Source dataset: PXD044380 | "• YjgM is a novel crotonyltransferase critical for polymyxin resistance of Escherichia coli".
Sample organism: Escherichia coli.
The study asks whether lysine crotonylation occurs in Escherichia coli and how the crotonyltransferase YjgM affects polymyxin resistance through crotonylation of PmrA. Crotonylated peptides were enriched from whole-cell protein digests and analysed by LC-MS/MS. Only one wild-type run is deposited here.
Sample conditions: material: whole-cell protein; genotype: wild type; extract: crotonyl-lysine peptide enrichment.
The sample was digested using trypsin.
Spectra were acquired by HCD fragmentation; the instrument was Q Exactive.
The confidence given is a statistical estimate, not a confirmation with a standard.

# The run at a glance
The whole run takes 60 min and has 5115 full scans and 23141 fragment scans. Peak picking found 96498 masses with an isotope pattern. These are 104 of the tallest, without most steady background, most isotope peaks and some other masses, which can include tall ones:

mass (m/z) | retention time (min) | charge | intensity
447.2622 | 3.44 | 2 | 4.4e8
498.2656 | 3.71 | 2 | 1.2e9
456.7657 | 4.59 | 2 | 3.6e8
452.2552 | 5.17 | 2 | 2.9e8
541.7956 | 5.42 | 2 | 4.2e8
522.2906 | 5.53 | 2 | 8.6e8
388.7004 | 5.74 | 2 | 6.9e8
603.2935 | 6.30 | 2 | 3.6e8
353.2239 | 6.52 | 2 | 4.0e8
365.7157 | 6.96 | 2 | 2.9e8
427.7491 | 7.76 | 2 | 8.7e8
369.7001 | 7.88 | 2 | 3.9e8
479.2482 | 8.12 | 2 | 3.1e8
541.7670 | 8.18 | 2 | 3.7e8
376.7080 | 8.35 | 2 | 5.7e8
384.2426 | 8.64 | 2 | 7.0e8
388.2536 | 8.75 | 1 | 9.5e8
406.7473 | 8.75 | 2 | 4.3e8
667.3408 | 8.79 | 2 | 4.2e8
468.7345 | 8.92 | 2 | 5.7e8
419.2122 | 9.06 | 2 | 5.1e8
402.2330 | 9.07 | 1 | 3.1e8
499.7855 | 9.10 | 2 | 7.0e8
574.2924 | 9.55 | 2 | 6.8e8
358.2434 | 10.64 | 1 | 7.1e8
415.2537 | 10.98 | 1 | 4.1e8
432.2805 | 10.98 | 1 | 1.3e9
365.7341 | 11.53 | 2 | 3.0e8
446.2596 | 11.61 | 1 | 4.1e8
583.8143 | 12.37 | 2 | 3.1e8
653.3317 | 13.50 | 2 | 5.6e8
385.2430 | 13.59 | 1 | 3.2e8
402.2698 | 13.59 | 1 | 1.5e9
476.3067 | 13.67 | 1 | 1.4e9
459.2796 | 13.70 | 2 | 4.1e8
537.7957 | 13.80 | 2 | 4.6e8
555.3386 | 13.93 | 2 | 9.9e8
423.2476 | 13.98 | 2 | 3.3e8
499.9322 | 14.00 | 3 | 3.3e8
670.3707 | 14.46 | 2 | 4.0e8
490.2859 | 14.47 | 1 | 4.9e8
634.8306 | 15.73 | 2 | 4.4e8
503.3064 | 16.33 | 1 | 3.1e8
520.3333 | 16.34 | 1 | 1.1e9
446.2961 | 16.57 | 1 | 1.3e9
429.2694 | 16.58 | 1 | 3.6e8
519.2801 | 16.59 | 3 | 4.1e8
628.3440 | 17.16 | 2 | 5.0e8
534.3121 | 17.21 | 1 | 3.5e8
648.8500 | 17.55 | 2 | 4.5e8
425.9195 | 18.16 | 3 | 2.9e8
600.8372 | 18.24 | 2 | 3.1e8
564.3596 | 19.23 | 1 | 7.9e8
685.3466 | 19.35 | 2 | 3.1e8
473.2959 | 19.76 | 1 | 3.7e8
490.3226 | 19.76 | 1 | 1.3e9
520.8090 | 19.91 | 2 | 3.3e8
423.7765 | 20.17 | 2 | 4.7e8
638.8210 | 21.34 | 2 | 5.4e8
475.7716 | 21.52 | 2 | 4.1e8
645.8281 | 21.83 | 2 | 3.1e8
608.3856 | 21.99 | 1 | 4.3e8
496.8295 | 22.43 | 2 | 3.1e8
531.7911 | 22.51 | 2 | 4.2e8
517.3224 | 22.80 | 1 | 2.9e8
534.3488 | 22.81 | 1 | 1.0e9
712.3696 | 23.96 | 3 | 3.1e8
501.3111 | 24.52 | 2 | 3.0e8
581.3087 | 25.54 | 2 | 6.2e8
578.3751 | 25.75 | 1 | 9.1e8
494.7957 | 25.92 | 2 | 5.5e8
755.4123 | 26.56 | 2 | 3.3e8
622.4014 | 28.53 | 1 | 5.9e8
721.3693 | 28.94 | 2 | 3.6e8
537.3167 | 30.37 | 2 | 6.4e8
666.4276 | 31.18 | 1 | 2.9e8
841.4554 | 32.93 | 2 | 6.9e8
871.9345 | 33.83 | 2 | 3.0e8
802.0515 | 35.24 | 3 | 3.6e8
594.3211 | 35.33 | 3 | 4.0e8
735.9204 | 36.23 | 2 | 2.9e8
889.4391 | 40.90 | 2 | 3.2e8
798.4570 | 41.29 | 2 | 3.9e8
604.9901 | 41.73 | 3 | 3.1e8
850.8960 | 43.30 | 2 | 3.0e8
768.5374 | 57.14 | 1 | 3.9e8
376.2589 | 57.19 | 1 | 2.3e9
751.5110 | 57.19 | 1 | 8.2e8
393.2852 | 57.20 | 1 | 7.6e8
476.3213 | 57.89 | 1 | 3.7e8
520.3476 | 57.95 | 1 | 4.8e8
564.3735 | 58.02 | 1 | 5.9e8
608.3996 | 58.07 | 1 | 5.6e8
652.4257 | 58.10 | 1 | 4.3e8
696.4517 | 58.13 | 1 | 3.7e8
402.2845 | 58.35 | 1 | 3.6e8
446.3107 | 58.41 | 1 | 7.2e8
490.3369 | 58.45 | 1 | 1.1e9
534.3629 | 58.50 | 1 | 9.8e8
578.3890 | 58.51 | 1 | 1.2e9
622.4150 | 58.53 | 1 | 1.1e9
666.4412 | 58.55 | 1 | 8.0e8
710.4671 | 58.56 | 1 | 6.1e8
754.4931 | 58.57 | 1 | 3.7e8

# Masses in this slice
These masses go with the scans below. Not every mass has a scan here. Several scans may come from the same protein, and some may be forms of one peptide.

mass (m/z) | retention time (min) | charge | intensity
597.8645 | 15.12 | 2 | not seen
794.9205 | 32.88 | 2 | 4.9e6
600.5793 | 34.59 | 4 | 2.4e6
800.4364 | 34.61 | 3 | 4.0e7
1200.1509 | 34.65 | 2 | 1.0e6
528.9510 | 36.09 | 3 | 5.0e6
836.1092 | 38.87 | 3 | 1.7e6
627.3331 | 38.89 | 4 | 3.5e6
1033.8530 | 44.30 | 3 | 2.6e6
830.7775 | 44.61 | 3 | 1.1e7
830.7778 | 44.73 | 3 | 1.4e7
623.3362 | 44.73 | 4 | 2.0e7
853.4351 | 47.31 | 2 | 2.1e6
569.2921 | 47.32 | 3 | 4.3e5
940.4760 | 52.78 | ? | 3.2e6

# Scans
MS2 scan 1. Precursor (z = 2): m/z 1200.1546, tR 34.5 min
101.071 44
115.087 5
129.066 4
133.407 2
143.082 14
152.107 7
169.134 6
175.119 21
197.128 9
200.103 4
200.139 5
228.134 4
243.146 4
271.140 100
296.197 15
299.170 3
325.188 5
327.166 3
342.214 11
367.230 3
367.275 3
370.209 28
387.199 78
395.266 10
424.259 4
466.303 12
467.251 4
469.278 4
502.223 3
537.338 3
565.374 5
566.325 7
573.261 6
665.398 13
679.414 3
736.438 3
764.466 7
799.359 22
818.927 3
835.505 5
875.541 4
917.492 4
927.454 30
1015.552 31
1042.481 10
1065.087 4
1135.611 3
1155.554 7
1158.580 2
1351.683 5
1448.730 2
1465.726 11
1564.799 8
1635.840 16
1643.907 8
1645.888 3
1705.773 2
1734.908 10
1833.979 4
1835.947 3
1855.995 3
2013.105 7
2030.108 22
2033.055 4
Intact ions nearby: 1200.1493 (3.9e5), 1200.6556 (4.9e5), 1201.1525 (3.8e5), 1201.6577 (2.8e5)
Suggested sequence: AAQVPVVVAVNK[Crotonyl]IDKPEADPDR - 0.99
Protein: Translation initiation factor IF-2 (infB, P0A706)
Assignments:
101.071	Q immonium
115.087	a2
143.082	b2
169.134	internal VP-CO
175.119	y1
197.128	internal VP
200.103	internal AQ
200.139	internal QV-CO
228.134	internal QV
243.146	a3
271.140	b3
296.197	internal VPV
299.170	internal AQV
325.188	internal QVP
342.214	a4
370.209	b4
387.199	y3
395.266	internal VPVV
424.259	internal NK[Crotonyl]I
466.303	internal PVVVA
502.223	y4
565.374	internal PVVVAV
566.325	b6
573.261	y5
665.398	b7
679.414	b13^2
764.466	b8
799.359	y7
835.505	b9
917.492	y16^2
927.454	y8
1015.552	y18^2
1042.481	y9
1065.087	y19^2
1155.554	y10
1351.683	y11
1465.726	y12
1564.799	y13
1635.840	y14
1734.908	y15
1833.979	y16
2013.105	b19
2030.108	y18

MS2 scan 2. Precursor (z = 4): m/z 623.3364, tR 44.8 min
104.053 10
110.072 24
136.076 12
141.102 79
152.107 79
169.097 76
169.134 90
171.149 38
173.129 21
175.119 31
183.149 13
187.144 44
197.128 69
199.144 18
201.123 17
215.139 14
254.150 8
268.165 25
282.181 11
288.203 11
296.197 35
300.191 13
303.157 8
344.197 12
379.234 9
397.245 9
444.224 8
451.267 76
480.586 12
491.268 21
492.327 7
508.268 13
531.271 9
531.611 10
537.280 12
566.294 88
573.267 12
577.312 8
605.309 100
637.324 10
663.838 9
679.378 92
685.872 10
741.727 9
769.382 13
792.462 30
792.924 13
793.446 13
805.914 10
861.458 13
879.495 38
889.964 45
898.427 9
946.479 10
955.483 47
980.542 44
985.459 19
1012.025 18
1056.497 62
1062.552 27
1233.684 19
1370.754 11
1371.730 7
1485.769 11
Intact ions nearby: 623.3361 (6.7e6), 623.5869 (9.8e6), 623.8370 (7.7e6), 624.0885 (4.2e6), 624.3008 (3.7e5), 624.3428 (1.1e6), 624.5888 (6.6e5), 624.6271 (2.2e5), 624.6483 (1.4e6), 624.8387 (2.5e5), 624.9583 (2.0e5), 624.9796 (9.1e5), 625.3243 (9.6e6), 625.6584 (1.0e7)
Suggested sequence: APVVTIMGHVDHGK[Crotonyl]TSLLDYIR - 0.99
Protein: Translation initiation factor IF-2 (infB, P0A706)
Assignments:
104.053	M immonium
110.072	H immonium
136.076	Y immonium
141.102	a2
169.097	b2
169.134	internal PV-CO
171.149	internal VV-CO
173.129	internal VT-CO
175.119	y1
187.144	internal TI-CO
197.128	internal PV
199.144	internal VV
201.123	internal VT
215.139	internal TI
254.150	internal GK[Crotonyl]
268.165	b3
282.181	internal VVT-H2O
288.203	y2
296.197	internal PVV
300.191	internal VVT
397.245	internal PVVT
451.267	y3
566.294	y4
637.324	y16^3
679.378	y5
685.872	y11^2
741.727	y19^3
792.462	y6
792.924	y13^2
861.458	y14^2
879.495	y7
889.964	y15^2
946.479	y16-H2O^2
955.483	y16^2
980.542	y8
1012.025	y17^2
1062.552	y18^2
1233.684	y10
1370.754	y11
1485.769	y12

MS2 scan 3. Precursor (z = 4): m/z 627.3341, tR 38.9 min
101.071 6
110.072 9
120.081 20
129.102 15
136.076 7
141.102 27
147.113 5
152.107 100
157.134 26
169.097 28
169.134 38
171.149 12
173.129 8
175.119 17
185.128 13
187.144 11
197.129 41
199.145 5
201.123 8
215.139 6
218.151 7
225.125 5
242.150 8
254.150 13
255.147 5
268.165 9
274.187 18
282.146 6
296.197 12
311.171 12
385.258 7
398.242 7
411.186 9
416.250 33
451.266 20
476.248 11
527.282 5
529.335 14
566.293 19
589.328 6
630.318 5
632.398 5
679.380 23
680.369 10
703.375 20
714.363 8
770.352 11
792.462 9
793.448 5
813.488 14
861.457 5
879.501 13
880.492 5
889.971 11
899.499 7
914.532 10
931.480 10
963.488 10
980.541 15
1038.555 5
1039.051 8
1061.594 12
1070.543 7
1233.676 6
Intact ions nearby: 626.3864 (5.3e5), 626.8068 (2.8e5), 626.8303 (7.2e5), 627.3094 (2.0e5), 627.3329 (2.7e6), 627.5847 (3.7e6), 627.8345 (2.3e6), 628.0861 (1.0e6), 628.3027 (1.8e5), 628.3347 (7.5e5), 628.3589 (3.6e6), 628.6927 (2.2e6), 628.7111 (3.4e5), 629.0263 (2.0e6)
Relative to scan 2, this peptide measures about 15.99 Da heavier. Recurring here: scan 2's y4, y5, y6, y7, y8, y10, y14^2 and y15^2. Moved by the same mass, divided by the ion's charge: scan 2's y16^2 to 963.488, y18^2 to 1070.543.
Suggested sequence: APVVTIM[Oxidation]GHVDHGK[Crotonyl]TSLLDYIR - 0.99
Protein: Translation initiation factor IF-2 (infB, P0A706)
Assignments:
110.072	H immonium
136.076	Y immonium
141.102	a2
169.097	b2
175.119	y1
268.165	b3
296.197	internal PVV
451.266	y3
566.293	y4
679.380	y5
792.462	y6
861.457	y14^2
879.501	y7
889.971	y15^2
931.480	y16-CH4SO^2
963.488	y16^2
980.541	y8
1038.555	y18-CH4SO^2
1039.051	y18-CH4SO^2 isotope
1070.543	y18^2
1233.676	y10

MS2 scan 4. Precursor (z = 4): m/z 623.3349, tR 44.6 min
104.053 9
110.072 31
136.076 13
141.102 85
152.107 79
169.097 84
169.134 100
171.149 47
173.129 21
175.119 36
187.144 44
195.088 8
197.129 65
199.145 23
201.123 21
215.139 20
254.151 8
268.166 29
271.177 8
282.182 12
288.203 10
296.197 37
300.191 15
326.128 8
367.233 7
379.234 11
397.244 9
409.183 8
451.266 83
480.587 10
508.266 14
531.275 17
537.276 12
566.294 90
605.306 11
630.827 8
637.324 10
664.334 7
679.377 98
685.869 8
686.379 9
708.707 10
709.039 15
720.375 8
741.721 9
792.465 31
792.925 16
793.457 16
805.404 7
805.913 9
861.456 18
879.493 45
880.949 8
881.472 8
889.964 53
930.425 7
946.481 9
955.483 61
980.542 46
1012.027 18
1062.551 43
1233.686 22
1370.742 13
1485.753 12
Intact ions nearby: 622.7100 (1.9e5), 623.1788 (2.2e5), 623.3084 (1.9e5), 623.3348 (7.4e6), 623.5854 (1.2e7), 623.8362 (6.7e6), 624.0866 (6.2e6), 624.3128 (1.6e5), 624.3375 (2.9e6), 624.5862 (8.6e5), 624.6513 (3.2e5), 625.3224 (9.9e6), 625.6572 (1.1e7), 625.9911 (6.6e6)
Same precursor as scan 2 and at about the same time. The peaks in common include that scan's y13^2, y14^2, y15^2, y16^2, y16^3, y17^2, y18^2 and y19^3.
Suggested sequence: APVVTIMGHVDHGK[Crotonyl]TSLLDYIR - 0.99
Protein: Translation initiation factor IF-2 (infB, P0A706)
Assignments:
104.053	M immonium
110.072	H immonium
136.076	Y immonium
141.102	a2
169.097	b2
169.134	internal PV-CO
171.149	internal VV-CO
173.129	internal VT-CO
175.119	y1
187.144	internal TI-CO
195.088	internal GH
197.129	internal PV
199.145	internal VV
201.123	internal VT
215.139	internal TI
254.151	internal GK[Crotonyl]
268.166	b3
271.177	y2-NH3
282.182	internal VVT-H2O
288.203	y2
296.197	internal PVV
300.191	internal VVT
326.128	internal MGH
367.233	b4
397.244	internal PVVT
409.183	internal GHVD
451.266	y3
566.294	y4
637.324	y16^3
679.377	y5
685.869	y11^2
708.707	y18^3
709.039	y18^3 isotope
741.721	y19^3
792.465	y6
792.925	y13^2
861.456	y14^2
879.493	y7
889.964	y15^2
946.481	y16-H2O^2
955.483	y16^2
980.542	y8
1012.027	y17^2
1062.551	y18^2
1233.686	y10
1370.742	y11

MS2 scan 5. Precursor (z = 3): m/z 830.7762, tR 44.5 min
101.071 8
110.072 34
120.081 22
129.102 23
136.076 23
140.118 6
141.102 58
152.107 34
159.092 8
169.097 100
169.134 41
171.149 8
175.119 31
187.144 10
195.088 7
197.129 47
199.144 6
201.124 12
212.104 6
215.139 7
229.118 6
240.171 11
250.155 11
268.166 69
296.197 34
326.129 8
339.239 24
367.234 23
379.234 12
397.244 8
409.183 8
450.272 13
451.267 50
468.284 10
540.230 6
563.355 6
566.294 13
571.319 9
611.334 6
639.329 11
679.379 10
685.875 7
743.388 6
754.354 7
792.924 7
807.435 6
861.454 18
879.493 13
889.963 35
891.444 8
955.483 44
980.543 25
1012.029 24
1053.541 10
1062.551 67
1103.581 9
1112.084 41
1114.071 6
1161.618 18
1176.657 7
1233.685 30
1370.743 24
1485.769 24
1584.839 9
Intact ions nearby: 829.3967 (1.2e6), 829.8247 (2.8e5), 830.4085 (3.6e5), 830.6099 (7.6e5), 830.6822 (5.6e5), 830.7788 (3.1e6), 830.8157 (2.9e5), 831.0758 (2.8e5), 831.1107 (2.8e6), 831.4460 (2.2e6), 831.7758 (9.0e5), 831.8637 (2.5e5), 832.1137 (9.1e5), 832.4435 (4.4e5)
The same neutral mass as scan 4, in a different charge state and at about the same time. The peaks in common include scan 4's y11, y11^2, y13^2, y14^2, y15^2, y16^2, y17^2 and y18^2.
Suggested sequence: APVVTIMGHVDHGK[Crotonyl]TSLLDYIR - 0.99
Protein: Translation initiation factor IF-2 (infB, P0A706)
Assignments:
110.072	H immonium
136.076	Y immonium
141.102	a2
169.097	b2
169.134	internal PV-CO
171.149	internal VV-CO
175.119	y1
187.144	internal TI-CO
195.088	internal GH
197.129	internal PV
199.144	internal VV
201.124	internal VT
215.139	internal TI
229.118	internal LD
240.171	a3
250.155	b3-H2O
268.166	b3
296.197	internal PVV
326.129	internal MGH
339.239	a4
367.234	b4
397.244	internal PVVT
409.183	internal GHVD
450.272	b5-H2O
451.267	y3
468.284	b5
563.355	b6-H2O
566.294	y4
679.379	y5
685.875	y11^2
743.388	y12^2
792.924	y13^2
861.454	y14^2
879.493	y7
889.963	y15^2
955.483	y16^2
980.543	y8
1012.029	y17^2
1053.541	y18-H2O^2
1062.551	y18^2
1103.581	y19-NH3^2
1112.084	y19^2
1161.618	y20^2
1176.657	y9
1233.685	y10
1370.743	y11
1485.769	y12
1584.839	y13

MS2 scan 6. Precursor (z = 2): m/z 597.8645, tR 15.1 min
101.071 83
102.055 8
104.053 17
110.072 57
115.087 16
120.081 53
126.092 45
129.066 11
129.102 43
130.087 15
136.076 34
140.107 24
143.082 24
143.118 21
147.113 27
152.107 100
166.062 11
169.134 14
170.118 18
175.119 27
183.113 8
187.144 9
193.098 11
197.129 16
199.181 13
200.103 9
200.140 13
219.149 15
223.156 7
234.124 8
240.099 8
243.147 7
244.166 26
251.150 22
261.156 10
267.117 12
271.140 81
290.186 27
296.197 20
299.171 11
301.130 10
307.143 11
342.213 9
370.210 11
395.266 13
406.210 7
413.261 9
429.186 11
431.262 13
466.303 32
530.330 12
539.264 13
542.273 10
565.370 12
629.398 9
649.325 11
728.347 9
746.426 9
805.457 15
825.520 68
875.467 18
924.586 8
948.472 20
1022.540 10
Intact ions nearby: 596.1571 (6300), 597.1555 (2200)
Against scan 1, the neutral mass is about 1204.58 Da lighter. Shared peaks include that scan's b2, b3 and b4. Shifted by that mass, divided by the ion's charge: scan 1's y14 to 431.262 (y4 here), y15 to 530.330 (y5 here), y16 to 629.398 (y6 here), y18 to 825.520 (y8 here), y18^2 to 413.261 (y8^2 here).
Suggested sequence: AAQVPVVVAVNK - 0.99
Protein: Translation initiation factor IF-2 (infB, P0A706)
Assignments:
101.071	Q immonium
115.087	a2
129.102	y1-H2O
130.087	y1-NH3
143.082	b2
147.113	y1
243.147	a3
261.156	y2
271.140	b3
296.197	internal VPV
299.171	internal AQV
342.213	y3-H2O
370.210	b4
395.266	internal VPVV
413.261	y8^2
431.262	y4
466.303	internal PVVVA
530.330	y5
565.370	internal PVVVAV
629.398	y6
825.520	y8
924.586	y9

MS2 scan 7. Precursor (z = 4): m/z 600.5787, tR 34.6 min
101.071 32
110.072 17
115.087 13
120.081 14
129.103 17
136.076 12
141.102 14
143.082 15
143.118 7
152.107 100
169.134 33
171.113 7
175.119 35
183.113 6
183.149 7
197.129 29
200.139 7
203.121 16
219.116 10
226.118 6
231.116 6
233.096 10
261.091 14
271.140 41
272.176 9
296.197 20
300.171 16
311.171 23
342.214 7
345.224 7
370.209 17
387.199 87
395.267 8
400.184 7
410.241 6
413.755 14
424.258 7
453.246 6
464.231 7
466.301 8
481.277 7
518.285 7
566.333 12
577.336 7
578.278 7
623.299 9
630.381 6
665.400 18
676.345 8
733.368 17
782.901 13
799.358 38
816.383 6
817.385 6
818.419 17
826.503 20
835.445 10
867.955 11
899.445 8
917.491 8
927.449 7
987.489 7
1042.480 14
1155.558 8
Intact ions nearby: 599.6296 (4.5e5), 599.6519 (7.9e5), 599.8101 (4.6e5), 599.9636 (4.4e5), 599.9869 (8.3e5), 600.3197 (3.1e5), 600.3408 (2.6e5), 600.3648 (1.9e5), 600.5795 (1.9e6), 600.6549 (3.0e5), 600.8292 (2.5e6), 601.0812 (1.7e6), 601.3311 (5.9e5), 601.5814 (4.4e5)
The same neutral mass as scan 1, at another charge and at about the same time. The peaks in common include that scan's b7, y1, y3, y7, y8, y9, y10 and y16^2.
Suggested sequence: AAQVPVVVAVNK[Crotonyl]IDKPEADPDR - 0.99
Protein: Translation initiation factor IF-2 (infB, P0A706)
Assignments:
101.071	Q immonium
115.087	a2
143.082	b2
143.118	internal VA-CO
169.134	internal VP-CO
171.113	internal VA
175.119	y1
197.129	internal VP
271.140	b3
296.197	internal VPV
311.171	internal NK[Crotonyl]
342.214	a4
370.209	b4
387.199	y3
395.267	internal VPVV
400.184	y7^2
410.241	internal VNK[Crotonyl]
424.258	internal NK[Crotonyl]I
464.231	y8^2
466.301	internal PVVVA
481.277	internal AVNK[Crotonyl]
566.333	b6
665.400	b7
676.345	y11^2
733.368	y12^2
782.901	y13^2
799.358	y7
818.419	y14^2
867.955	y15^2
917.491	y16^2
927.449	y8
1042.480	y9
1155.558	y10

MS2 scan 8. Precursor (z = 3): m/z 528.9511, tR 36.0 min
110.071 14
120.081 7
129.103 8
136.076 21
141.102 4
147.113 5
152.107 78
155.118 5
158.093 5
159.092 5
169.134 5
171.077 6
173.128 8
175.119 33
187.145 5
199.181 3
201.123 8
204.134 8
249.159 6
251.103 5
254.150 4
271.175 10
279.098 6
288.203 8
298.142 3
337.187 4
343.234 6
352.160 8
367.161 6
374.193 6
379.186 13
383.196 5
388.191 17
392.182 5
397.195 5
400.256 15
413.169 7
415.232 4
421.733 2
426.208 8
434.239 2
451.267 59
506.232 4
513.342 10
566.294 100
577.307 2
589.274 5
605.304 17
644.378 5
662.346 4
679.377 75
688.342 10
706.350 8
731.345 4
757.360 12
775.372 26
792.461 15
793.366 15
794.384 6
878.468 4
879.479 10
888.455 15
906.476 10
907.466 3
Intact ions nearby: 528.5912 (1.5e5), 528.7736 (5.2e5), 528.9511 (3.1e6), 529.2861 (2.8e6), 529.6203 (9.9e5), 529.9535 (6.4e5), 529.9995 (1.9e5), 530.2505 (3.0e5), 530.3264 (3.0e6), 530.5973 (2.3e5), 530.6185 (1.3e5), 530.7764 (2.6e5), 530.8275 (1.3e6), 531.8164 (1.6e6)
Relative to scan 5, the neutral mass is about 905.48 Da lighter. Recurring here: scan 5's y1, y3, y4 and y5.
Suggested sequence: VDHGK[Crotonyl]TSLLDYIR - 0.90
Protein: Translation initiation factor IF-2 (infB, P0A706)
Assignments:
110.071	H immonium
136.076	Y immonium
158.093	y1-NH3
173.128	internal SL-CO
175.119	y1
201.123	internal SL
251.103	internal DY-CO
254.150	internal GK[Crotonyl]
271.175	y2-NH3
279.098	internal DY
288.203	y2
352.160	b3
388.191	b7-H2O^2
392.182	internal LDY
397.195	b7^2
434.239	y3-NH3
451.267	y3
506.232	internal DHGK[Crotonyl]
566.294	y4
577.307	a5
605.304	b5
662.346	y5-NH3
679.377	y5
688.342	b6-H2O
706.350	b6
775.372	b7-H2O
792.461	y6
878.468	a8
888.455	b8-H2O
906.476	b8

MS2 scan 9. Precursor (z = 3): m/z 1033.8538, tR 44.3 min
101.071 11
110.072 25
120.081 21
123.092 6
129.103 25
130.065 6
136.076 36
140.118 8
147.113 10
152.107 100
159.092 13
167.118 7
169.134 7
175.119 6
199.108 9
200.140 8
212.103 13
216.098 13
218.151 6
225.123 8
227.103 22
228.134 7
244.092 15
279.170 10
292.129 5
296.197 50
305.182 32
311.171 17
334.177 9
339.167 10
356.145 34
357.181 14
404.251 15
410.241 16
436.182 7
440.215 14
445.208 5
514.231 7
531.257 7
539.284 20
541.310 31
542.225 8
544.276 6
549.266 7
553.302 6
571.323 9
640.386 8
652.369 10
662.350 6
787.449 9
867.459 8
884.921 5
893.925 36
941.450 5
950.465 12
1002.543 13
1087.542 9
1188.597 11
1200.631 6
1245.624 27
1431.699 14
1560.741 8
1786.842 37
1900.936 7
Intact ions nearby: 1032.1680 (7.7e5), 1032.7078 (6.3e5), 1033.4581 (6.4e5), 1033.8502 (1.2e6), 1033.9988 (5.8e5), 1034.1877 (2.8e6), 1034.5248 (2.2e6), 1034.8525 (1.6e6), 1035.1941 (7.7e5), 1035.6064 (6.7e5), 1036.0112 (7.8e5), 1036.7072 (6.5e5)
Suggested sequence: VK[Crotonyl]NELSQYGILPEEWGGESQFVHVSAK - 0.99
Protein: Translation initiation factor IF-2 (infB, P0A706)
Assignments:
101.071	Q immonium
110.072	H immonium
120.081	F immonium
129.103	y1-H2O
136.076	Y immonium
147.113	y1
159.092	W immonium
199.108	internal PE-CO
200.140	y2-H2O
216.098	internal SQ
218.151	y2
227.103	internal PE
244.092	internal NE
279.170	b2-NH3
292.129	internal QY
296.197	b2
305.182	y3
311.171	internal K[Crotonyl]N
334.177	internal YGI
356.145	internal PEE
404.251	y4
410.241	b3
436.182	internal SQYG
440.215	internal K[Crotonyl]NE
539.284	b4
541.310	y5
542.225	internal PEEW
544.276	b9^2
553.302	internal K[Crotonyl]NEL
652.369	b5
787.449	y7
867.459	b7
884.921	y16-H2O^2
893.925	y16^2
950.465	y17^2
1002.543	y9
1087.542	b9
1188.597	y11
1200.631	b10
1245.624	y12
1431.699	y13
1560.741	y14
1786.842	y16

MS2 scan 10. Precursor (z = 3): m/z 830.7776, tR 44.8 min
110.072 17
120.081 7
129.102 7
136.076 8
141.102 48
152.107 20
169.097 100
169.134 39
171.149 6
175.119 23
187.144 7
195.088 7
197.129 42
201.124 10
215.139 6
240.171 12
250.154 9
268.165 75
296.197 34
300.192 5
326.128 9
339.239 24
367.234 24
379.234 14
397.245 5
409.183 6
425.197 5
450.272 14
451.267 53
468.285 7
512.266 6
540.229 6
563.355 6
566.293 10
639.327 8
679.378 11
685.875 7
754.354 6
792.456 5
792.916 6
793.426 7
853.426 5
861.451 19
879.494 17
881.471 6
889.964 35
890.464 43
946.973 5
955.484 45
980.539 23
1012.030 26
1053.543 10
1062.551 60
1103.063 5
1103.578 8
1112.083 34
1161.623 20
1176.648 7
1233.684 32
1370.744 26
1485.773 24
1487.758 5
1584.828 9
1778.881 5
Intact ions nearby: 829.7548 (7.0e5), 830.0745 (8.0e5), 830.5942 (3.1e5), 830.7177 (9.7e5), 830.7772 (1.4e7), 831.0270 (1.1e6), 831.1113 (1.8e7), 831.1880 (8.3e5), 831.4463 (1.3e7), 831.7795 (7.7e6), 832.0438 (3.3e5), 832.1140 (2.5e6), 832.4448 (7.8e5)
Same neutral mass as scan 4, in a different charge state and at about the same time. The peaks in common include that scan's y11, y11^2, y13^2, y14^2, y15^2, y16^2, y17^2 and y18^2.
Suggested sequence: APVVTIMGHVDHGK[Crotonyl]TSLLDYIR - 0.99
Protein: Translation initiation factor IF-2 (infB, P0A706)
Assignments:
110.072	H immonium
136.076	Y immonium
141.102	a2
169.097	b2
169.134	internal PV-CO
175.119	y1
187.144	internal TI-CO
195.088	internal GH
197.129	internal PV
201.124	internal VT
215.139	internal TI
240.171	a3
250.154	b3-H2O
268.165	b3
296.197	internal PVV
300.192	internal VVT
326.128	internal MGH
339.239	a4
367.234	b4
397.245	internal PVVT
409.183	internal GHVD
425.197	internal MGHV
450.272	b5-H2O
451.267	y3
468.285	b5
563.355	b6-H2O
566.293	y4
679.378	y5
685.875	y11^2
792.456	y6
792.916	y13^2
861.451	y14^2
879.494	y7
889.964	y15^2
890.464	y15^2 isotope
946.973	y16-NH3^2
955.484	y16^2
980.539	y8
1012.030	y17^2
1053.543	y18-H2O^2
1062.551	y18^2
1103.578	y19-NH3^2
1112.083	y19^2
1161.623	y20^2
1233.684	y10
1370.744	y11
1485.773	y12
1584.828	y13

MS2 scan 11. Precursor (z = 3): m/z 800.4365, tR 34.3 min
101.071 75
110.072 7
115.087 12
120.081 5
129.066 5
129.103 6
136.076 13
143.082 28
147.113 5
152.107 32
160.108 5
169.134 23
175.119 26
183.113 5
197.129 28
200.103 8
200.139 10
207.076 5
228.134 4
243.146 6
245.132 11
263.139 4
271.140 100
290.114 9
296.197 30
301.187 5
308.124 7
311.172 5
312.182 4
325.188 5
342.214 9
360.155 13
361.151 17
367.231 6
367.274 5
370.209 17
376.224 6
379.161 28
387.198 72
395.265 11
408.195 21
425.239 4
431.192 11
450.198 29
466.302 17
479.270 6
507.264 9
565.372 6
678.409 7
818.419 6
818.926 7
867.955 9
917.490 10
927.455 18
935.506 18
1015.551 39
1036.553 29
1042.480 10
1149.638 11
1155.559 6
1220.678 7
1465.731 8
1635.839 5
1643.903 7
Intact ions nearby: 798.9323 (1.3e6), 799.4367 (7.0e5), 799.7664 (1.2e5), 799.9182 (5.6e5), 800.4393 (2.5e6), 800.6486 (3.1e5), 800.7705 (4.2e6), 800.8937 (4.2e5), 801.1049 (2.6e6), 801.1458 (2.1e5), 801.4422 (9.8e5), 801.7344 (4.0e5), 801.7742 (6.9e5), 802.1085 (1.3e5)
Same neutral mass as scan 7, in a different charge state and at about the same time. Recurring here: scan 7's y1, y3, y8, y9, y10, y14^2, y15^2 and y16^2.
Suggested sequence: AAQVPVVVAVNK[Crotonyl]IDKPEADPDR - 0.99
Protein: Translation initiation factor IF-2 (infB, P0A706)
Assignments:
101.071	Q immonium
115.087	a2
143.082	b2
175.119	y1
243.146	a3
271.140	b3
296.197	internal VPV
325.188	internal QVP
342.214	a4
370.209	b4
387.198	y3
395.265	internal VPVV
425.239	internal K[Crotonyl]ID
466.302	internal PVVVA
565.372	internal PVVVAV
818.419	y14^2
818.926	y14^2 isotope
867.955	y15^2
917.490	y16^2
927.455	y8
1015.551	y18^2
1042.480	y9
1155.559	y10
1465.731	y12
1635.839	y14

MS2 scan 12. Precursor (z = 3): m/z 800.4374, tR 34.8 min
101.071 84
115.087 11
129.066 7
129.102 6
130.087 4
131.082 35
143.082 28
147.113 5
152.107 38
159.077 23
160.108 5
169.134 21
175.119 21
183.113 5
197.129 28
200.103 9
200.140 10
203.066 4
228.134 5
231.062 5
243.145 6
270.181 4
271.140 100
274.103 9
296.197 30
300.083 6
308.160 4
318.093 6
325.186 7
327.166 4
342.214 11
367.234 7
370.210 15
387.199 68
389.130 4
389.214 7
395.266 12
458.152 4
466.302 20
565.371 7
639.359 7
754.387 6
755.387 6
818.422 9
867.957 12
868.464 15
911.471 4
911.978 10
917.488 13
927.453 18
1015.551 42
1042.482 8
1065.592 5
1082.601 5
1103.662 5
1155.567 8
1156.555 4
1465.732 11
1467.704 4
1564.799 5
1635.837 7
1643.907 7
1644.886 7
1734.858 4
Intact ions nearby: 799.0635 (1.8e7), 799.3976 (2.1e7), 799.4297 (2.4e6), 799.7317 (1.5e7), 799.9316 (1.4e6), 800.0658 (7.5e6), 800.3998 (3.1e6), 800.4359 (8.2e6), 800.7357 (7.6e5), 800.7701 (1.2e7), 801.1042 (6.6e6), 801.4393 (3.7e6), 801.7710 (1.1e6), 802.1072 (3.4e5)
Same precursor as scan 11. The peaks in common include that scan's y9, y10, y12, y14, y14^2, y15^2, y16^2 and y18^2.
Suggested sequence: AAQVPVVVAVNK[Crotonyl]IDKPEADPDR - 0.99
Protein: Translation initiation factor IF-2 (infB, P0A706)
Assignments:
101.071	Q immonium
115.087	a2
143.082	b2
169.134	internal VP-CO
175.119	y1
197.129	internal VP
200.103	internal AQ
200.140	internal QV-CO
228.134	internal QV
243.145	a3
270.181	internal VVA
271.140	b3
296.197	internal VPV
325.186	internal QVP
342.214	a4
370.210	b4
387.199	y3
395.266	internal VPVV
466.302	internal PVVVA
565.371	internal PVVVAV
818.422	y14^2
867.957	y15^2
868.464	y15^2 isotope
917.488	y16^2
927.453	y8
1015.551	y18^2
1042.482	y9
1155.567	y10
1465.732	y12
1564.799	y13
1635.837	y14

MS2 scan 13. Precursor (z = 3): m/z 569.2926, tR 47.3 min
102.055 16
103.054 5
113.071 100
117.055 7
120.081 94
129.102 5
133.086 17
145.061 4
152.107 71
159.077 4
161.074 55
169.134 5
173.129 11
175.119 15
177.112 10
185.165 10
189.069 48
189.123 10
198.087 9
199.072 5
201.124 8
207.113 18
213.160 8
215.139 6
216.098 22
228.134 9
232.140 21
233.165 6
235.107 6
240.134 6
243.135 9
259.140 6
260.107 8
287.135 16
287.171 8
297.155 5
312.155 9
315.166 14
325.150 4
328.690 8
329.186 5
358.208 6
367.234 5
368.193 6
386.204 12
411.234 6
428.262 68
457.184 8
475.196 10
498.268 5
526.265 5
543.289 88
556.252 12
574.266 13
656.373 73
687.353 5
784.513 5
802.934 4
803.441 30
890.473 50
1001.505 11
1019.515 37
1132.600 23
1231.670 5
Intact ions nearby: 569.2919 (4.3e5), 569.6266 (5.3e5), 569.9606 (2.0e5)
Suggested sequence: GMASGAVIESFLDK[Crotonyl]GR - 0.99
Protein: Translation initiation factor IF-2 (infB, P0A706)
Assignments:
102.055	E immonium
120.081	F immonium
145.061	internal SG
159.077	internal AS
161.074	a2
175.119	y1
185.165	internal VI-CO
189.069	b2
198.087	internal ASG-H2O
207.113	internal SF-CO
213.160	internal VI
215.139	internal IE-CO
216.098	internal ASG
228.134	internal GAV
232.140	y2
235.107	internal SF
243.135	internal IE
260.107	b3
287.135	internal ASGA
312.155	internal DK[Crotonyl]
315.166	internal SGAV
328.690	y5^2
411.234	y3-NH3
428.262	y3
457.184	b6-H2O
475.196	b6
526.265	y4-NH3
543.289	y4
556.252	b7-H2O
574.266	b7
656.373	y5
687.353	b8
803.441	y6
890.473	y7
1001.505	y8-H2O
1019.515	y8
1132.600	y9
1231.670	y10

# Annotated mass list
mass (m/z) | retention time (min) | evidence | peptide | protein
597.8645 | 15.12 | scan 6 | AAQVPVVVAVNK | infB
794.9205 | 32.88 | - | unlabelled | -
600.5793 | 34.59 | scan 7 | AAQVPVVVAVNK[Crotonyl]IDKPEADPDR | infB
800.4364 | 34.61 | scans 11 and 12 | AAQVPVVVAVNK[Crotonyl]IDKPEADPDR | infB
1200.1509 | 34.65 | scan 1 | AAQVPVVVAVNK[Crotonyl]IDKPEADPDR | infB
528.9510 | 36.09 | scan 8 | VDHGK[Crotonyl]TSLLDYIR | infB
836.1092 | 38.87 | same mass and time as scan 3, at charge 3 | APVVTIM[Oxidation]GHVDHGK[Crotonyl]TSLLDYIR | infB
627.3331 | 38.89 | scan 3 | APVVTIM[Oxidation]GHVDHGK[Crotonyl]TSLLDYIR | infB
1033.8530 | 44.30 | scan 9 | VK[Crotonyl]NELSQYGILPEEWGGESQFVHVSAK | infB
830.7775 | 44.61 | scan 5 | APVVTIMGHVDHGK[Crotonyl]TSLLDYIR | infB
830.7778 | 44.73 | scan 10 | APVVTIMGHVDHGK[Crotonyl]TSLLDYIR | infB
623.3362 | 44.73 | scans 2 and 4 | APVVTIMGHVDHGK[Crotonyl]TSLLDYIR | infB
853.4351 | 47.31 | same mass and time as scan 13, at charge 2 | GMASGAVIESFLDK[Crotonyl]GR | infB
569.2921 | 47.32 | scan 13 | GMASGAVIESFLDK[Crotonyl]GR | infB
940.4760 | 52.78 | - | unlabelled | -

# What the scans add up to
- Scans 1, 2, 3, 4, 5, 6, 7, 8, 9, 10, 11, 12 and 13: 6 peptides of Translation initiation factor IF-2 (infB, P0A706). These scans cover residues 391-412, 488-536 and 563-578 of its 890 residues.